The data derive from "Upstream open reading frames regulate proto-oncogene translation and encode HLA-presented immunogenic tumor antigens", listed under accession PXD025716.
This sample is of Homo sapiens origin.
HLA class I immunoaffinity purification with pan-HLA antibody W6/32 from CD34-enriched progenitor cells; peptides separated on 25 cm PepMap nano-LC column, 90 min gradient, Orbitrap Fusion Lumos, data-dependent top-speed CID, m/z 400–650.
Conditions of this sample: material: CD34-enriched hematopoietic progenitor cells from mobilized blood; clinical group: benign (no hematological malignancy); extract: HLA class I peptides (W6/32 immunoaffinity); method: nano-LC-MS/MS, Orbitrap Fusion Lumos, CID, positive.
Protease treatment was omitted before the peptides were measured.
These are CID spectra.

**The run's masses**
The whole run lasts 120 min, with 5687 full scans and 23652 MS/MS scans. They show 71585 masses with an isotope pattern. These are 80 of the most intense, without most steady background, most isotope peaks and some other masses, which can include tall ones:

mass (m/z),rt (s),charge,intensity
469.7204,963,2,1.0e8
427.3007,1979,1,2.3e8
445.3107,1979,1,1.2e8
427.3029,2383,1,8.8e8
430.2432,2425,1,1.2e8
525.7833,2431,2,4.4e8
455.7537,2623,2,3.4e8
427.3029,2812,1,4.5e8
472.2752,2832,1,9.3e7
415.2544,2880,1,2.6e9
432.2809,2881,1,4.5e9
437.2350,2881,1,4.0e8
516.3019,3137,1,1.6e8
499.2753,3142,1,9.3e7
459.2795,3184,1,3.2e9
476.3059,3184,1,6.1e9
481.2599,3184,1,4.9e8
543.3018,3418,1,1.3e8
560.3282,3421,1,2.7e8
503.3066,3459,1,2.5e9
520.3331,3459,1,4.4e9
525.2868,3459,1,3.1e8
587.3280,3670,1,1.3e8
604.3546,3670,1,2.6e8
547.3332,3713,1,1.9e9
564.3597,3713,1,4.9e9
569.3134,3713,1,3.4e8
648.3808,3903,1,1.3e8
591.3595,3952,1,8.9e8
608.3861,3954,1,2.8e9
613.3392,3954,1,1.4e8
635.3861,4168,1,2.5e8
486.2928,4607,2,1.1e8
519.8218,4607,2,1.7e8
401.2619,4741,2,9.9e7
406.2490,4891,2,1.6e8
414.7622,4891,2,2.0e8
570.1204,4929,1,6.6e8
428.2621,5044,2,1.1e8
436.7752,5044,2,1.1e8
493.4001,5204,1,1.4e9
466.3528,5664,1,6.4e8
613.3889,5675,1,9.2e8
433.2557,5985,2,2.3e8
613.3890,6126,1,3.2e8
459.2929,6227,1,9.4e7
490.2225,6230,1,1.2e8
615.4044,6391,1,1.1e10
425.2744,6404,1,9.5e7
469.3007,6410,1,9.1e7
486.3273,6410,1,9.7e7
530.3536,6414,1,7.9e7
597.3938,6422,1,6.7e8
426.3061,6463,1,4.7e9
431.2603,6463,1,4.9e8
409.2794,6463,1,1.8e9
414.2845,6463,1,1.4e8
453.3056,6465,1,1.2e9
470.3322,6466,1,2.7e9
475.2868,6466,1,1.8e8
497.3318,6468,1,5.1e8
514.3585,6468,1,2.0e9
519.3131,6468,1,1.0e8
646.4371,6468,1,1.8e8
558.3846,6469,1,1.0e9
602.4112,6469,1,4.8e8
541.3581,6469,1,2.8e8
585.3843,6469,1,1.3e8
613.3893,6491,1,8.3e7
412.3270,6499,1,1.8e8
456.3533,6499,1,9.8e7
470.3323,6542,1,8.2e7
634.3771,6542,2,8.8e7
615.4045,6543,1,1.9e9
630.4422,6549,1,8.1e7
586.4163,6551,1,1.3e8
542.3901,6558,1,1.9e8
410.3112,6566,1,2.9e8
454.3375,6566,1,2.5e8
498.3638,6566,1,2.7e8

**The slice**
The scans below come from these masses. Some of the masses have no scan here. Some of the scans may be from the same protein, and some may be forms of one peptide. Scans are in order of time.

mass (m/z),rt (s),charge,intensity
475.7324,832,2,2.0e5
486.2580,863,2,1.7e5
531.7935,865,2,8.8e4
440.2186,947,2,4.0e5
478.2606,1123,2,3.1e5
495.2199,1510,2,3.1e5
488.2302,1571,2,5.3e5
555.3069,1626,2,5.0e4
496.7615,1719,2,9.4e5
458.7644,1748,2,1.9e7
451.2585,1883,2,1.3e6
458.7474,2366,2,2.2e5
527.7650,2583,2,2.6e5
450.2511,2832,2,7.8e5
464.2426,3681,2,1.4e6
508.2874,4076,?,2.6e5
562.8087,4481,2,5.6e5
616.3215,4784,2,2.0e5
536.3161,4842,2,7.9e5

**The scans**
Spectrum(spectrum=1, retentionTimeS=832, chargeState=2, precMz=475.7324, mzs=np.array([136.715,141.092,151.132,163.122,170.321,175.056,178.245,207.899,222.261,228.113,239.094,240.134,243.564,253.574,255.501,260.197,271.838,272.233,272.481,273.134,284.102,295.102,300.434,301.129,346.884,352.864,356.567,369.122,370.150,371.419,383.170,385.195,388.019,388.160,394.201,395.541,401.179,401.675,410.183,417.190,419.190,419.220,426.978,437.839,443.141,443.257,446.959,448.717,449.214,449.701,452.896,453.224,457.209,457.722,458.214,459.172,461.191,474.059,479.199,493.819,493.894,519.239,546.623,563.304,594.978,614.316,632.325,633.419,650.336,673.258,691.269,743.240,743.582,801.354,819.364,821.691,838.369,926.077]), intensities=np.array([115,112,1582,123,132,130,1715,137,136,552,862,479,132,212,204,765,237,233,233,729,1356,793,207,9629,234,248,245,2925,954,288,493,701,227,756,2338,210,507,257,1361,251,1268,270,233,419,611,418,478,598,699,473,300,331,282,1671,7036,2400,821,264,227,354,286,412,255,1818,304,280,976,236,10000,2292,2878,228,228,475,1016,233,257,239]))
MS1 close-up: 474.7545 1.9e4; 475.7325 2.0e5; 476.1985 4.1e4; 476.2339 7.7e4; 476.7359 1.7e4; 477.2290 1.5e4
Candidate sequences:
  YHSSSEKL, 0.99
Source protein: Tight junction protein 2 (TJP2, Q9UDY2)
Marked peaks: 260.197 = y2; 563.304 = y5; 650.336 = y6; 394.201 = y7(2+); 301.129 = b2; 388.160 = b3; 691.269 = b6; 819.364 = b7; 410.183 = b7(2+); 632.325 = y6-18; 385.195 = y7-18(2+); 370.150 = b3-18; 673.258 = b6-18; 801.354 = b7-18; 401.179 = b7-18(2+); 401.675 = b7-17(2+); 273.134 = a2

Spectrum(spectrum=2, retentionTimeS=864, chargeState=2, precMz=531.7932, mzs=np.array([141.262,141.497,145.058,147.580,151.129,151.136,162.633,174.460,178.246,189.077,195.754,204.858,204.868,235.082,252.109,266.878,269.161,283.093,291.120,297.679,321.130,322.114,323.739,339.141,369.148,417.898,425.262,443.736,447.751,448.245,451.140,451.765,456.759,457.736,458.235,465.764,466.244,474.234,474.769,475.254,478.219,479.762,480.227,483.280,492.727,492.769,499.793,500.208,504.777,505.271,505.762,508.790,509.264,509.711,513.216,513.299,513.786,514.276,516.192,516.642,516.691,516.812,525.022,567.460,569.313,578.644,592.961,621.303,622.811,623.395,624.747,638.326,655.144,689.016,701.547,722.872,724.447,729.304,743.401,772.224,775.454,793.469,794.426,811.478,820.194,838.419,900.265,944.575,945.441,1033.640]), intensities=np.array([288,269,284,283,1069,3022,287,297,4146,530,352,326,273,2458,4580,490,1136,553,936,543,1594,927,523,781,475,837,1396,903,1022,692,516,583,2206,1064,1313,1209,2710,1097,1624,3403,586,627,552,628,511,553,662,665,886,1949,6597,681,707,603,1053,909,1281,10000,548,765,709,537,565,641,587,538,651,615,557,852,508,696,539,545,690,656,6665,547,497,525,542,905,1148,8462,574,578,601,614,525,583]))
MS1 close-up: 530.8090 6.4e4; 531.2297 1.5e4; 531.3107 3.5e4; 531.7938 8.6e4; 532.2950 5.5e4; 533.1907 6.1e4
Candidate sequences:
  NHSTVVRHL, 0.99
Source protein: Histone-lysine N-methyltransferase SETMAR (SETMAR, Q53H47)
Marked peaks: 269.161 = y2; 425.262 = y3; 623.395 = y5; 724.447 = y6; 811.478 = y7; 474.769 = y8(2+); 252.109 = b2; 339.141 = b3; 638.326 = b6; 794.426 = b7; 466.244 = b8(2+); 793.469 = y7-18; 465.764 = y8-18(2+); 235.082 = b2-17; 321.130 = b3-18; 322.114 = b3-17; 621.303 = b6-17; 457.736 = b8-17(2+)

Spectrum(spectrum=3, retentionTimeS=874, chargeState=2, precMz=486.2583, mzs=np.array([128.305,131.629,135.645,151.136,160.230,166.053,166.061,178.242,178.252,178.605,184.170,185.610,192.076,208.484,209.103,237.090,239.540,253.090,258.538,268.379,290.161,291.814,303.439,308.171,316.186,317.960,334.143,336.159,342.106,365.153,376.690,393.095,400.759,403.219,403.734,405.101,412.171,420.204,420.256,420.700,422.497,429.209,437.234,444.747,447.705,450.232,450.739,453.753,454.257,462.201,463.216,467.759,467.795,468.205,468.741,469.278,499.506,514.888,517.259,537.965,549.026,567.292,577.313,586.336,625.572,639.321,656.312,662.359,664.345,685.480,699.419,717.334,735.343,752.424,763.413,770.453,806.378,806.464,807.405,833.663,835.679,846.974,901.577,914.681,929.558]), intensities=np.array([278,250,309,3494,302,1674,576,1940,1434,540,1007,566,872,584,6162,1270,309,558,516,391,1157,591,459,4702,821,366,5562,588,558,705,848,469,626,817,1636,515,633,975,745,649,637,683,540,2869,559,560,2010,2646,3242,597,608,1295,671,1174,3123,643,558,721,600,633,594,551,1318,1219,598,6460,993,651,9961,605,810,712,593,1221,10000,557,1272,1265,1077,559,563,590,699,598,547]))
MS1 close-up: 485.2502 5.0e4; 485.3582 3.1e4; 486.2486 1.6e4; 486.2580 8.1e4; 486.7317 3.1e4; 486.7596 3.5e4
Candidate sequences:
  AHVSGRVVM[Oxidation], 0.99
Source protein: AP-2 complex subunit mu (AP2M1, Q96CW1)
Marked peaks: 166.053 = y1; 577.313 = y5; 664.345 = y6; 763.413 = y7; 450.739 = y8(2+); 209.103 = b2; 308.171 = b3; 806.464 = b8; 403.734 = b8(2+); 699.419 = y7-64; 290.161 = b3-18; 454.257 = prec-64(2+)

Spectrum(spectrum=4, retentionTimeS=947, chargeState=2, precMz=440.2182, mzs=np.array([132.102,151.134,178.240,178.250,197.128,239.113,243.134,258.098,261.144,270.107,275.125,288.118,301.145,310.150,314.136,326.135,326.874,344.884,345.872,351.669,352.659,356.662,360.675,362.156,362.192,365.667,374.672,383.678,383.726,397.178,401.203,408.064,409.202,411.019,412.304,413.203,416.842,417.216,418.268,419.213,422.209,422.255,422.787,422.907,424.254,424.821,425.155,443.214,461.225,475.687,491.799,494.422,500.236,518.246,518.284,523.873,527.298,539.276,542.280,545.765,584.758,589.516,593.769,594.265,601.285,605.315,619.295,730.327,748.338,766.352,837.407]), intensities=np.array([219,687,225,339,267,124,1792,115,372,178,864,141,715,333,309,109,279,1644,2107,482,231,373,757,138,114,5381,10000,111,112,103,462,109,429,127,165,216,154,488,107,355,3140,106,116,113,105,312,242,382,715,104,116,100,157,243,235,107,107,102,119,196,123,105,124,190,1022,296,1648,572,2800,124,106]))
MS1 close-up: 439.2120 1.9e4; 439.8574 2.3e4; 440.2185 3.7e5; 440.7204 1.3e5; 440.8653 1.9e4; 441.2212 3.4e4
Candidate sequences:
  HHSVGTEL, 0.99
Source protein: DNA-dependent protein kinase catalytic subunit (PRKDC, P78527)
Marked peaks: 132.102 = y1; 261.144 = y2; 362.192 = y3; 419.213 = y4; 518.284 = y5; 605.315 = y6; 275.125 = b2; 362.156 = b3; 461.225 = b4; 518.246 = b5; 619.295 = b6; 310.150 = b6(2+); 748.338 = b7; 374.672 = b7(2+); 243.134 = y2-18; 401.203 = y4-18; 443.214 = b4-18; 500.236 = b5-18; 601.285 = b6-18; 301.145 = b6-18(2+); 730.327 = b7-18; 365.667 = b7-18(2+); 270.107 = internal GTE-18; 288.118 = internal GTE

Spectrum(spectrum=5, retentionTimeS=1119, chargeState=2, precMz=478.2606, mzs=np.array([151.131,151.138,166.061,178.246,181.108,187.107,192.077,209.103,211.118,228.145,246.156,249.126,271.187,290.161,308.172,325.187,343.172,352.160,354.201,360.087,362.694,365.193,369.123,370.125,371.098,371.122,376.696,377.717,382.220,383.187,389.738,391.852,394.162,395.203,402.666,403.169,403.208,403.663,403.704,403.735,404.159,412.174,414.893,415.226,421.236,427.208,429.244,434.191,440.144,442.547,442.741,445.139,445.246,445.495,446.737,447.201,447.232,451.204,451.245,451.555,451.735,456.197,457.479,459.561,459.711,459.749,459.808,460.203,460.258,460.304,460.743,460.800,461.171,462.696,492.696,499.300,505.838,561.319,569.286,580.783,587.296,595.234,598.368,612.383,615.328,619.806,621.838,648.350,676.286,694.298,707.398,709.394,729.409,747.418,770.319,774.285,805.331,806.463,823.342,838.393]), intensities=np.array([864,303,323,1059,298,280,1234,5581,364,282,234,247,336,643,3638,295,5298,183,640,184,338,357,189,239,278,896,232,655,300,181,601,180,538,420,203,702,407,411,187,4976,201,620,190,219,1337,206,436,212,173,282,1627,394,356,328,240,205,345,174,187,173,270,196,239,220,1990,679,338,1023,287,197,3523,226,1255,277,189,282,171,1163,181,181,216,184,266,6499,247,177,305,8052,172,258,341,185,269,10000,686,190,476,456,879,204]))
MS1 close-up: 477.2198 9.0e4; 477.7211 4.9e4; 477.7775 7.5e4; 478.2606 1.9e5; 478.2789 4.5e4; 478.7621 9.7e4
Against scan 3, the neutral mass is about 16.00 Da lighter. Shared peaks include scan 3's b2, b3, b8 and b8(2+). Moved by the same mass, divided by the ion's charge: scan 3's y5 to 561.319, y6 to 648.350, y7 to 747.418, y8(2+) to 442.741.
Candidate sequences:
  AHVSGRVVM, 0.99
Source protein: AP-2 complex subunit mu (AP2M1, Q96CW1)
Marked peaks: 249.126 = y2; 561.319 = y5; 648.350 = y6; 747.418 = y7; 442.741 = y8(2+); 209.103 = b2; 308.172 = b3; 395.203 = b4; 707.398 = b7; 354.201 = b7(2+); 806.463 = b8; 403.735 = b8(2+); 729.409 = y7-18; 290.161 = b3-18; 181.108 = a2; 187.107 = internal VS

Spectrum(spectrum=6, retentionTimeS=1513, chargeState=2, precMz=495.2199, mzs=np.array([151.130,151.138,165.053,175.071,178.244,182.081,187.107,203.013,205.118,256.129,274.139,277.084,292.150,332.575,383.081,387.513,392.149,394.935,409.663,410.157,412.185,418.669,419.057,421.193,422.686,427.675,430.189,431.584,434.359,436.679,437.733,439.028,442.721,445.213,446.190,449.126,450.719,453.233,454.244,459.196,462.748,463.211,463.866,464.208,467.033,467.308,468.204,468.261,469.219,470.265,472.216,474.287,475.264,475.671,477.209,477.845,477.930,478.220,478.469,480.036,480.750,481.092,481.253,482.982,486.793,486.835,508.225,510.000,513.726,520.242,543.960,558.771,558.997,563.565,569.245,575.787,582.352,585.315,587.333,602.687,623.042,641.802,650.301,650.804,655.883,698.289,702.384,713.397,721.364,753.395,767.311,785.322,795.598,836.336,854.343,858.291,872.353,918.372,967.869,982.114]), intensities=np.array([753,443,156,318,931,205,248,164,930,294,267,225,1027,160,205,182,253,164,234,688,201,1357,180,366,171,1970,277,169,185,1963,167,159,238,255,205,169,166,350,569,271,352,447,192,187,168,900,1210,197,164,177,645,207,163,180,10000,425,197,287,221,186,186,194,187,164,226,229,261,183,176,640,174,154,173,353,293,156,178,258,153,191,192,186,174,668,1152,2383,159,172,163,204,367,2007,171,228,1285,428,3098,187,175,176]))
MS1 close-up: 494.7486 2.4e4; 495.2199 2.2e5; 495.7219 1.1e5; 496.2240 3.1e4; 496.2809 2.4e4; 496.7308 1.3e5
Candidate sequences:
  GHWTSESSV, 0.99
Source protein: Fibrinogen alpha chain (FGA, P02671)
Marked peaks: 205.118 = y2; 292.150 = y3; 421.193 = y4; 508.225 = y5; 569.245 = b5; 698.289 = b6; 785.322 = b7; 872.353 = b8; 436.679 = b8(2+); 187.107 = y2-18; 274.139 = y3-18; 464.208 = b4-18; 767.311 = b7-18; 854.343 = b8-18; 427.675 = b8-18(2+)

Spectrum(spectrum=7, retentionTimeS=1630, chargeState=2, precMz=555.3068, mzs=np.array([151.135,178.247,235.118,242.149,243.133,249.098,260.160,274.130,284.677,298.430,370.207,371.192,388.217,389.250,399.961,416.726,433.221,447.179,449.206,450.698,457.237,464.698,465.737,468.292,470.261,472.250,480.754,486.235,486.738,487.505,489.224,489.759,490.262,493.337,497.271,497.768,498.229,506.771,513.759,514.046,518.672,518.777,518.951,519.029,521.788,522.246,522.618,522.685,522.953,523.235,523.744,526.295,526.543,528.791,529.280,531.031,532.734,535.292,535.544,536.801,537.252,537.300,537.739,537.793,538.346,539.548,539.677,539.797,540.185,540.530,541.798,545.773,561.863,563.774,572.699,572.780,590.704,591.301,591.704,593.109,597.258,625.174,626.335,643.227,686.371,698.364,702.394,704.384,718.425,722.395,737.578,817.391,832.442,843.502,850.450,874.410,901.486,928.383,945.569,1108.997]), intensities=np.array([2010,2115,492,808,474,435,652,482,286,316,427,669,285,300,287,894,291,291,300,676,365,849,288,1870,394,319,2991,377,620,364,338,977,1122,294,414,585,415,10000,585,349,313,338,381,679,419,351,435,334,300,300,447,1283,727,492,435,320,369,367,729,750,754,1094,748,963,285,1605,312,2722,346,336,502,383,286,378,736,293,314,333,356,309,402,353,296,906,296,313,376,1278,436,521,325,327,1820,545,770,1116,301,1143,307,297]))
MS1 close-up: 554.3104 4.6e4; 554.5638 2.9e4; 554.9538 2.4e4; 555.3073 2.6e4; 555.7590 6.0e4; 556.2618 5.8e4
Candidate sequences:
  EHSRVLQQL, 0.99
Source protein: Dynamin-binding protein (DNMBP, Q6XZF7)
Marked peaks: 260.160 = y2; 388.217 = y3; 843.502 = y7; 722.395 = b6; 850.450 = b7; 489.759 = b8(2+); 242.149 = y2-18; 243.133 = y2-17; 370.207 = y3-18; 371.192 = y3-17; 249.098 = b2-18; 591.301 = b5-18; 704.384 = b6-18; 832.442 = b7-18; 416.726 = b7-18(2+); 480.754 = b8-18(2+); 490.262 = b8(2+) 13C

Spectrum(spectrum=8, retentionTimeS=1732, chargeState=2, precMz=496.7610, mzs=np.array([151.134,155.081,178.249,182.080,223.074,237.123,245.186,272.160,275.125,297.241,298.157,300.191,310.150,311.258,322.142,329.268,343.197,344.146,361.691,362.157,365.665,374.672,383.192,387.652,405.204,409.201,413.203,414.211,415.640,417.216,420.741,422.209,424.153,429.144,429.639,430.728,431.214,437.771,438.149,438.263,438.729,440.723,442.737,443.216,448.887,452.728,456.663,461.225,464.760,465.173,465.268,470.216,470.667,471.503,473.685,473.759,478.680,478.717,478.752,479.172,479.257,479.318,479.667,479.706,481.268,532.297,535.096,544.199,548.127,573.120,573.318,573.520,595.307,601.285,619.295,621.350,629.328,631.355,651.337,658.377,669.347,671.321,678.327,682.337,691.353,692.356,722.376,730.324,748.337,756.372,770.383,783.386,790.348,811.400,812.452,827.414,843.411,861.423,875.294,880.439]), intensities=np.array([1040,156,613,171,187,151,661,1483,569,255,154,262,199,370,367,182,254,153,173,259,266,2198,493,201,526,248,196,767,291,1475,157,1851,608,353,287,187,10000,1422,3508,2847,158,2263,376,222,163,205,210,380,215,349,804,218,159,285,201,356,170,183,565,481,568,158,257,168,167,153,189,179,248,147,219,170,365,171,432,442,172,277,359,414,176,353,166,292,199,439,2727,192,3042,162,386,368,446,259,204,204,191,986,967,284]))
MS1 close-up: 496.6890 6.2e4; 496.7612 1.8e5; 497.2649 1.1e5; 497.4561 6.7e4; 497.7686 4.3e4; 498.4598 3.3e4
Relative to scan 4, this peptide measures about 113.09 Da heavier. The peaks in common include that scan's b2, b3, b4, b6, b6(2+), b7 and b7(2+). Moved by the same mass: that scan's y1 to 245.186 (y2 here), y4 to 532.297 (y5 here).
Candidate sequences:
  HHSVGTELL, 0.99
Source protein: DNA-dependent protein kinase catalytic subunit (PRKDC, P78527)
Marked peaks: 245.186 = y2; 532.297 = y5; 275.125 = b2; 362.157 = b3; 461.225 = b4; 619.295 = b6; 310.150 = b6(2+); 748.337 = b7; 374.672 = b7(2+); 861.423 = b8; 431.214 = b8(2+); 344.146 = b3-18; 443.216 = b4-18; 601.285 = b6-18; 730.324 = b7-18; 365.665 = b7-18(2+); 843.411 = b8-18; 422.209 = b8-18(2+)

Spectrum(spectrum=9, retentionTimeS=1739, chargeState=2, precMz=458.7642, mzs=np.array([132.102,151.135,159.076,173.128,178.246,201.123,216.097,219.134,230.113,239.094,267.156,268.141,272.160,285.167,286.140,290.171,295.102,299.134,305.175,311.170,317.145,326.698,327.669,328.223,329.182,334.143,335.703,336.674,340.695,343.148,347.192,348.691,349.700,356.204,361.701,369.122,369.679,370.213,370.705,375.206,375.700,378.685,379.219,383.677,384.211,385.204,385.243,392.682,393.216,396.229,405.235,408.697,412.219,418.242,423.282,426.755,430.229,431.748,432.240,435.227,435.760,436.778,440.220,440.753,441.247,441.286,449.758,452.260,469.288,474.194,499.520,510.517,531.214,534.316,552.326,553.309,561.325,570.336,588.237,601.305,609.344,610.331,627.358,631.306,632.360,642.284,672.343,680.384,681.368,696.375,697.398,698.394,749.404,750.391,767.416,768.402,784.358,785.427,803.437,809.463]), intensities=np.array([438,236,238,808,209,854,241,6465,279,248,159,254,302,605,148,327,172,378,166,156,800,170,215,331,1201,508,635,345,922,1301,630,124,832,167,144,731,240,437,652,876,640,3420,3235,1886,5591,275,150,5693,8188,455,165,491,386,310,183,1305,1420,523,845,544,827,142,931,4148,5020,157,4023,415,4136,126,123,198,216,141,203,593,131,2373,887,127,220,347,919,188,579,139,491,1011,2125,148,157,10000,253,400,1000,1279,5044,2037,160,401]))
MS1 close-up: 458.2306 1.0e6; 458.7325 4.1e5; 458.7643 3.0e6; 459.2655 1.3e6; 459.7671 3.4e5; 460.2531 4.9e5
Candidate sequences:
  QRAITGASL, 0.99
Source protein: Large ribosomal subunit protein eL24 (RPL24, P83731)
Marked peaks: 132.102 = y1; 219.134 = y2; 290.171 = y3; 347.192 = y4; 561.325 = y6; 632.360 = y7; 285.167 = b2; 356.204 = b3; 469.288 = b4; 570.336 = b5; 627.358 = b6; 698.394 = b7; 349.700 = b7(2+); 785.427 = b8; 393.216 = b8(2+); 201.123 = y2-18; 272.160 = y3-18; 329.182 = y4-18; 430.229 = y5-18; 267.156 = b2-18; 268.141 = b2-17; 452.260 = b4-17; 552.326 = b5-18; 553.309 = b5-17; 609.344 = b6-18; 610.331 = b6-17; 305.175 = b6-18(2+); 680.384 = b7-18; 681.368 = b7-17; 340.695 = b7-18(2+); 767.416 = b8-18; 768.402 = b8-17; 384.211 = b8-18(2+); 449.758 = prec-18(2+); 159.076 = internal TG; 216.097 = internal GAS; 230.113 = internal TGA; 317.145 = internal TGAS
Apparently also in the isolation window: DRDSGGPVL, 2+, precursor 458.23. Ions: 328.223 = y3; 385.243 = y4; 474.194 = b4; 531.214 = b5; 588.237 = b6; 784.358 = b8

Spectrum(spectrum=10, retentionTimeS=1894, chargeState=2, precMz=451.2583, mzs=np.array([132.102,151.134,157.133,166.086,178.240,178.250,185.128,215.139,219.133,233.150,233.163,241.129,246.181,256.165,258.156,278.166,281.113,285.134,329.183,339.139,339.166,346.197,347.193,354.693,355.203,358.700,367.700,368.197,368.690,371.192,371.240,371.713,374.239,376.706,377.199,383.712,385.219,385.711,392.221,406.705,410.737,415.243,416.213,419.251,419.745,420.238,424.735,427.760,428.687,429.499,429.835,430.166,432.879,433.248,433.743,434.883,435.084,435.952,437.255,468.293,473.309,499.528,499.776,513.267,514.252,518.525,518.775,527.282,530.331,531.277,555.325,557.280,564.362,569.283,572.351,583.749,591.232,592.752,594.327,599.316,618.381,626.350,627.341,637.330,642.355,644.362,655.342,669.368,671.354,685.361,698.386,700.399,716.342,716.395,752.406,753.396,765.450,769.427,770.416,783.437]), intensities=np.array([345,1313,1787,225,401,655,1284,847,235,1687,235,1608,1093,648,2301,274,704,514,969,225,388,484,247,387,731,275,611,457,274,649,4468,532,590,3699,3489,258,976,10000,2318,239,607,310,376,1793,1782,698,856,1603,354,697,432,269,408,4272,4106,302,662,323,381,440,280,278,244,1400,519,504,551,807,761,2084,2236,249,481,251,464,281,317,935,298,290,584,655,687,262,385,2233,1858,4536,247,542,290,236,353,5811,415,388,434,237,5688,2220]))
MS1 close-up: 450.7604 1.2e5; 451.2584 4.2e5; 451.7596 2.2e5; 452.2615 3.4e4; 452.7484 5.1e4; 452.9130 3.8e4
Candidate sequences:
  TRLPSNTL, 0.99
Source protein: DNA-dependent protein kinase catalytic subunit (PRKDC, P78527)
Marked peaks: 132.102 = y1; 233.150 = y2; 347.193 = y3; 531.277 = y5; 644.362 = y6; 258.156 = b2; 371.240 = b3; 468.293 = b4; 555.325 = b5; 278.166 = b5(2+); 669.368 = b6; 770.416 = b7; 385.711 = b7(2+); 215.139 = y2-18; 329.183 = y3-18; 416.213 = y4-18; 513.267 = y5-18; 514.252 = y5-17; 626.350 = y6-18; 627.341 = y6-17; 783.437 = y7-17; 392.221 = y7-17(2+); 241.129 = b2-17; 752.406 = b7-18; 753.396 = b7-17; 376.706 = b7-18(2+); 377.199 = b7-17(2+)
Apparently also in the isolation window: ALADGVQKV, 2+, precursor 450.76. Ions: 185.128 = b2; 246.181 = y2; 256.165 = b3; 371.192 = b4; 374.239 = y3; 473.309 = y4; 527.282 = b6; 530.331 = y5; 655.342 = b7; 716.395 = y7

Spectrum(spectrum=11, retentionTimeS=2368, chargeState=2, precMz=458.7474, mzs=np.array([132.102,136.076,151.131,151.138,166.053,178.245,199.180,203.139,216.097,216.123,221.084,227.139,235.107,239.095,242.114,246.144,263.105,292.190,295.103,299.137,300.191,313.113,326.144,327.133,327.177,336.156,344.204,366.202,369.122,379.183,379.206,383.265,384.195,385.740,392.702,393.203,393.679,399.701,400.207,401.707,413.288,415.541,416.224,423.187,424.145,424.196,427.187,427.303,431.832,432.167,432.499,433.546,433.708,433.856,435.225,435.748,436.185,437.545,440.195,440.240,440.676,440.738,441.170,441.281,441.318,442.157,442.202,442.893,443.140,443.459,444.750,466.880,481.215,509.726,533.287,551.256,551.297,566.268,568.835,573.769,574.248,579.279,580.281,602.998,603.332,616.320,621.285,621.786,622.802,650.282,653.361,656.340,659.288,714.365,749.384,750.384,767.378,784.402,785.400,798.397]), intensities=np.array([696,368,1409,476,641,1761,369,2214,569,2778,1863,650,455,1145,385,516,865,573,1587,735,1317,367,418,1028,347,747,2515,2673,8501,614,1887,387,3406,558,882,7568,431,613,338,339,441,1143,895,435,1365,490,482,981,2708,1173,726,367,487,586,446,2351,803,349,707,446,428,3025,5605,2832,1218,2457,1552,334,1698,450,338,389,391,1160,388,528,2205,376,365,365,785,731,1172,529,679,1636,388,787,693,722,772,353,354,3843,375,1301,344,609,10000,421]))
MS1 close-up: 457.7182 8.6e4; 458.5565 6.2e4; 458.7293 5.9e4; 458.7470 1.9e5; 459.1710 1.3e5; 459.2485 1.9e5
Candidate sequences:
  GHVGTVYAL, 0.80
  something unlisted, 0.20
Source protein: E3 ubiquitin-protein ligase TRAF7 (TRAF7, Q6Q0C0), if the peptide is right
Marked peaks: 132.102 = y1; 203.139 = y2; 366.202 = y3; 551.297 = b6; 714.365 = b7; 785.400 = b8; 393.203 = b8(2+); 533.287 = b6-18; 767.378 = b8-18; 384.195 = b8-18(2+); 435.225 = internal TVYA; 136.076 = immonium Y

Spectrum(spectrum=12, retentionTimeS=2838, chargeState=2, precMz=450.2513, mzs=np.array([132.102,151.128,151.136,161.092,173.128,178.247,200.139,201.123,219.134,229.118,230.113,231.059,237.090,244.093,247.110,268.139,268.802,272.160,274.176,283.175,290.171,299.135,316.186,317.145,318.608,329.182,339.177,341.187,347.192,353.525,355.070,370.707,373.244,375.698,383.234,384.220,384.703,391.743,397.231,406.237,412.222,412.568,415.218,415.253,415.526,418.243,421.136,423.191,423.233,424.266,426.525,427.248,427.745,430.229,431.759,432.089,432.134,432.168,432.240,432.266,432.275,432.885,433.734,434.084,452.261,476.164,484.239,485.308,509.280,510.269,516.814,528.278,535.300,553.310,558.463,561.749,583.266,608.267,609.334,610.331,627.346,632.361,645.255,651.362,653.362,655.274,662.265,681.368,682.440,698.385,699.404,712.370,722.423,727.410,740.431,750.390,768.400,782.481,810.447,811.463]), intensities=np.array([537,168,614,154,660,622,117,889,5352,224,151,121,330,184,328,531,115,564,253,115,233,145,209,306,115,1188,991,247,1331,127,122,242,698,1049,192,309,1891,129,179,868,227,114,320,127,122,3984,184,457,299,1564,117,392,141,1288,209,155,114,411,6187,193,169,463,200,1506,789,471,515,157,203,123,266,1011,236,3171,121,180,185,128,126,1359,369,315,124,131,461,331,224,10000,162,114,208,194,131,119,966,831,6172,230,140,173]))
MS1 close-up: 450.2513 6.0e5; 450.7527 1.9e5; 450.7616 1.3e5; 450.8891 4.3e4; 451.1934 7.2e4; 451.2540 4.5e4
Relative to scan 9, the neutral mass is about 17.03 Da lighter. Shared peaks include scan 9's y1, y2, y3, y4 and y7. Moved by the same mass: that scan's b2 to 268.139, b3 to 339.177, b4 to 452.261, b5 to 553.310, b6 to 610.331.
Candidate sequences:
  [Gln->pyro-Glu]-QRAITGASL, 0.99
Source protein: Large ribosomal subunit protein eL24 (RPL24, P83731)
Marked peaks: 132.102 = y1; 219.134 = y2; 290.171 = y3; 347.192 = y4; 632.361 = y7; 268.139 = b2; 339.177 = b3; 452.261 = b4; 553.310 = b5; 610.331 = b6; 681.368 = b7; 341.187 = b7(2+); 768.400 = b8; 384.703 = b8(2+); 201.123 = y2-18; 272.160 = y3-18; 329.182 = y4-18; 430.229 = y5-18; 535.300 = b5-18; 750.390 = b8-18; 375.698 = b8-18(2+); 424.266 = a4; 230.113 = internal TGA; 317.145 = internal TGAS

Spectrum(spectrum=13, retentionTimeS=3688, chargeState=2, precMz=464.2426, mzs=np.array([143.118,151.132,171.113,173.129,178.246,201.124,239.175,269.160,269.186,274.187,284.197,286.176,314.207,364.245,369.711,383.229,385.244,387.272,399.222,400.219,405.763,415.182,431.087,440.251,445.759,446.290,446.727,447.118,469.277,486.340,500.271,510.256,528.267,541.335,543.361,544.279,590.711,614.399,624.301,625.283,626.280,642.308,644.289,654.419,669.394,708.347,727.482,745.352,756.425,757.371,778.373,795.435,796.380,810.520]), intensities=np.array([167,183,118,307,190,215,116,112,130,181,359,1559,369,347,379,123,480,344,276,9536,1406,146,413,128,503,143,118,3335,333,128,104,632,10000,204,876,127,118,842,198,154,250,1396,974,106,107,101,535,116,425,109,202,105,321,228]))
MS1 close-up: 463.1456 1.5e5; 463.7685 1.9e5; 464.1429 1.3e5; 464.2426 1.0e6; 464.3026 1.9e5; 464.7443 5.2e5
Candidate sequences:
  GLIDENPGL, 0.99
Source protein: DNA-dependent protein kinase catalytic subunit (PRKDC, P78527)
Marked peaks: 286.176 = y3; 400.219 = y4; 644.289 = y6; 757.371 = y7; 171.113 = b2; 284.197 = b3; 399.222 = b4; 528.267 = b5; 642.308 = b6; 796.380 = b8; 626.280 = y6-18; 510.256 = b5-18; 624.301 = b6-18; 625.283 = b6-17; 778.373 = b8-18; 143.118 = a2; 500.271 = a5
Apparently also in the isolation window: SLIAGVIRV, 2+, precursor 464.30. Ions: 201.124 = b2; 274.187 = y2; 314.207 = b3; 385.244 = b4; 387.272 = y3; 486.340 = y4; 541.335 = b6; 543.361 = y5; 614.399 = y6; 654.419 = b7; 727.482 = y7; 810.520 = b8

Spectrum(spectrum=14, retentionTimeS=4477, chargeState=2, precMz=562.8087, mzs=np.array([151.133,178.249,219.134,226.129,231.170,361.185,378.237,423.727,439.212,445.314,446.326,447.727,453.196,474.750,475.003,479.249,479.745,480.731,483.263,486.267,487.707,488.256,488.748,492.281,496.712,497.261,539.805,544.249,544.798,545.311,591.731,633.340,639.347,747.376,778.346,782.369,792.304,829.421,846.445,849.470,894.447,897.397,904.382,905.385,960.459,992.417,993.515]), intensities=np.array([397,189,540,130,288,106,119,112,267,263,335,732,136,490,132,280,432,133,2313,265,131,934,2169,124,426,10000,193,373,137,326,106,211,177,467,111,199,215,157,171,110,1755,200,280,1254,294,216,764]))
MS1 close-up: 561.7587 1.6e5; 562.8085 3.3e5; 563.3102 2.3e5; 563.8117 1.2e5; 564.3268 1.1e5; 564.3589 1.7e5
Candidate sequences:
  SREIFNFVL, 0.99
Source protein: DNA-dependent protein kinase catalytic subunit (PRKDC, P78527)
Marked peaks: 231.170 = y2; 378.237 = y3; 492.281 = y4; 639.347 = y5; 486.267 = b4; 633.340 = b5; 747.376 = b6; 894.447 = b7; 447.727 = b7(2+); 993.515 = b8; 497.261 = b8(2+); 226.129 = b2-18; 439.212 = b7-17(2+); 488.256 = b8-18(2+); 488.748 = b8-17(2+); 361.185 = internal NFV

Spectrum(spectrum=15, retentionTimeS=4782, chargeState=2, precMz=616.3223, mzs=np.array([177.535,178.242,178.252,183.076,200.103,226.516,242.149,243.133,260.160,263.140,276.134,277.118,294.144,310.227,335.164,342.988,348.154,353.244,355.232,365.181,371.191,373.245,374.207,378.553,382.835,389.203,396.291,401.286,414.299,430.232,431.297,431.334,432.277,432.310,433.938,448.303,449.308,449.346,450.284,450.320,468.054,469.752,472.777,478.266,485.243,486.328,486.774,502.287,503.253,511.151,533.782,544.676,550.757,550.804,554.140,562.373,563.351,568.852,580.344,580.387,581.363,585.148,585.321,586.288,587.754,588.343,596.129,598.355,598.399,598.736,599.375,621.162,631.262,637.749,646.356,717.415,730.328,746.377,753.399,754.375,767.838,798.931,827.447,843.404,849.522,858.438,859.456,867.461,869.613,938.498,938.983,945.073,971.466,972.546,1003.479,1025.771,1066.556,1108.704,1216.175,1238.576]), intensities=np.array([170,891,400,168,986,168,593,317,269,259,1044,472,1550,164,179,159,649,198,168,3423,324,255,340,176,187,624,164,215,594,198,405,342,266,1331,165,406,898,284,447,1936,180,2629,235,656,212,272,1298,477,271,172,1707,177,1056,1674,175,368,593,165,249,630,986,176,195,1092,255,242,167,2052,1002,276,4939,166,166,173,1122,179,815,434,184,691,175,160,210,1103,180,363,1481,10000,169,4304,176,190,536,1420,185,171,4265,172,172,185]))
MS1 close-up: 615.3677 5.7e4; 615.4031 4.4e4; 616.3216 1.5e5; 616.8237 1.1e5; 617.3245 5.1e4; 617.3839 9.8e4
Candidate sequences:
  LPYPDPAIAQF, 0.99
Source protein: Heat shock 70 kDa protein 4 (HSPA4, P34932)
Marked peaks: 294.144 = y2; 365.181 = y3; 478.266 = y4; 646.356 = y6; 858.438 = y8; 374.207 = b3; 586.288 = b5; 754.375 = b7; 867.461 = b8; 938.498 = b9; 1066.556 = b10; 276.134 = y2-18; 277.118 = y2-17; 348.154 = y3-17; 1003.479 = y9-18

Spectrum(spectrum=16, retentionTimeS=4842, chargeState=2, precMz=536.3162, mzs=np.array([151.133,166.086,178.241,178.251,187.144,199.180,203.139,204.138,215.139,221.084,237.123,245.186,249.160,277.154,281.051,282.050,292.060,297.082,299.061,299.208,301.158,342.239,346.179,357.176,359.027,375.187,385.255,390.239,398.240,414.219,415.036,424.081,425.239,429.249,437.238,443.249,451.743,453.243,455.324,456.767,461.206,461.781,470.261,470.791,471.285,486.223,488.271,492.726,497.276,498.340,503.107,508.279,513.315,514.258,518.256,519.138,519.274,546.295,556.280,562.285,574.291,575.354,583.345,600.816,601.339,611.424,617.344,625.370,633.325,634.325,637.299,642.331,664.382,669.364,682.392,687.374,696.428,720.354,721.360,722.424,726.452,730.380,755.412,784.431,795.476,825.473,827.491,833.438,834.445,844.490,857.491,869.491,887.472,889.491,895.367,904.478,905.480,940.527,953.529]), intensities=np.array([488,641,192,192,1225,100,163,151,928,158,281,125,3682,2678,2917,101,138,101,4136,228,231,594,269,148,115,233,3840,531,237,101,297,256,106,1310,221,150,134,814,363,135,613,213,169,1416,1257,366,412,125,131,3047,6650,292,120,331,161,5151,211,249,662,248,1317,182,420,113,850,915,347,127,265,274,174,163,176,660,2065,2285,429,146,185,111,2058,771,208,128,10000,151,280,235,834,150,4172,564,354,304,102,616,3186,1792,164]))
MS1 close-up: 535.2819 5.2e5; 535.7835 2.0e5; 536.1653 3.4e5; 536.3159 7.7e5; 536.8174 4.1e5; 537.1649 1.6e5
Candidate sequences:
  YILGKFFAL, 0.99
Source protein: Protein timeless homolog (TIMELESS, Q9UNS1)
Marked peaks: 203.139 = y2; 497.276 = y4; 625.370 = y5; 682.392 = y6; 795.476 = y7; 398.240 = y7(2+); 277.154 = b2; 390.239 = b3; 575.354 = b5; 722.424 = b6; 869.491 = b7; 940.527 = b8; 429.249 = b4-18; 249.160 = a2; 299.208 = internal LGK
Apparently also in the isolation window: TLMDILPRI, 2+, precursor 536.32. Ions: 215.139 = b2; 346.179 = b3; 385.255 = y3; 461.206 = b4; 498.340 = y4; 574.291 = b5; 611.424 = y5; 687.374 = b6; 726.452 = y6; 784.431 = b7; 857.491 = y7

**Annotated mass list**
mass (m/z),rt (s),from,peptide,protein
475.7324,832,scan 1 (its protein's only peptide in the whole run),YHSSSEKL,TJP2 (rests on one peptide)
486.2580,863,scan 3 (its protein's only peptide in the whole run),AHVSGRVVM[Oxidation],AP2M1 (rests on one peptide)
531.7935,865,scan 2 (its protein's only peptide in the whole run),NHSTVVRHL,SETMAR (rests on one peptide)
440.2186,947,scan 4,HHSVGTEL,PRKDC
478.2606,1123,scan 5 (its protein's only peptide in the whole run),AHVSGRVVM,AP2M1 (rests on one peptide)
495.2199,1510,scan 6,GHWTSESSV,FGA
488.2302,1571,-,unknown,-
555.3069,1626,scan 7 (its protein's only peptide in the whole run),EHSRVLQQL,DNMBP (rests on one peptide)
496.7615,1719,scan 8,HHSVGTELL,PRKDC
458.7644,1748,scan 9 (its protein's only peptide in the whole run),QRAITGASL,RPL24 (rests on one peptide)
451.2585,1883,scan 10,TRLPSNTL,PRKDC
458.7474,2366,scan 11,GHVGTVYAL (uncertain),"TRAF7, if the peptide is right"
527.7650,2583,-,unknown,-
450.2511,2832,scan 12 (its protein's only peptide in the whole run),[Gln->pyro-Glu]-QRAITGASL,RPL24 (rests on one peptide)
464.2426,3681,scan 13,GLIDENPGL,PRKDC
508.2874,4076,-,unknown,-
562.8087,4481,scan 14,SREIFNFVL,PRKDC
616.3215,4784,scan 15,LPYPDPAIAQF,HSPA4
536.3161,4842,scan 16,YILGKFFAL,TIMELESS

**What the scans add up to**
- Scans 4, 8, 10, 13 and 14: 5 peptides of DNA-dependent protein kinase catalytic subunit (PRKDC, P78527). These scans cover residues 245-253, 1476-1484, 2509-2517 and 2529-2536 of its 4128 residues.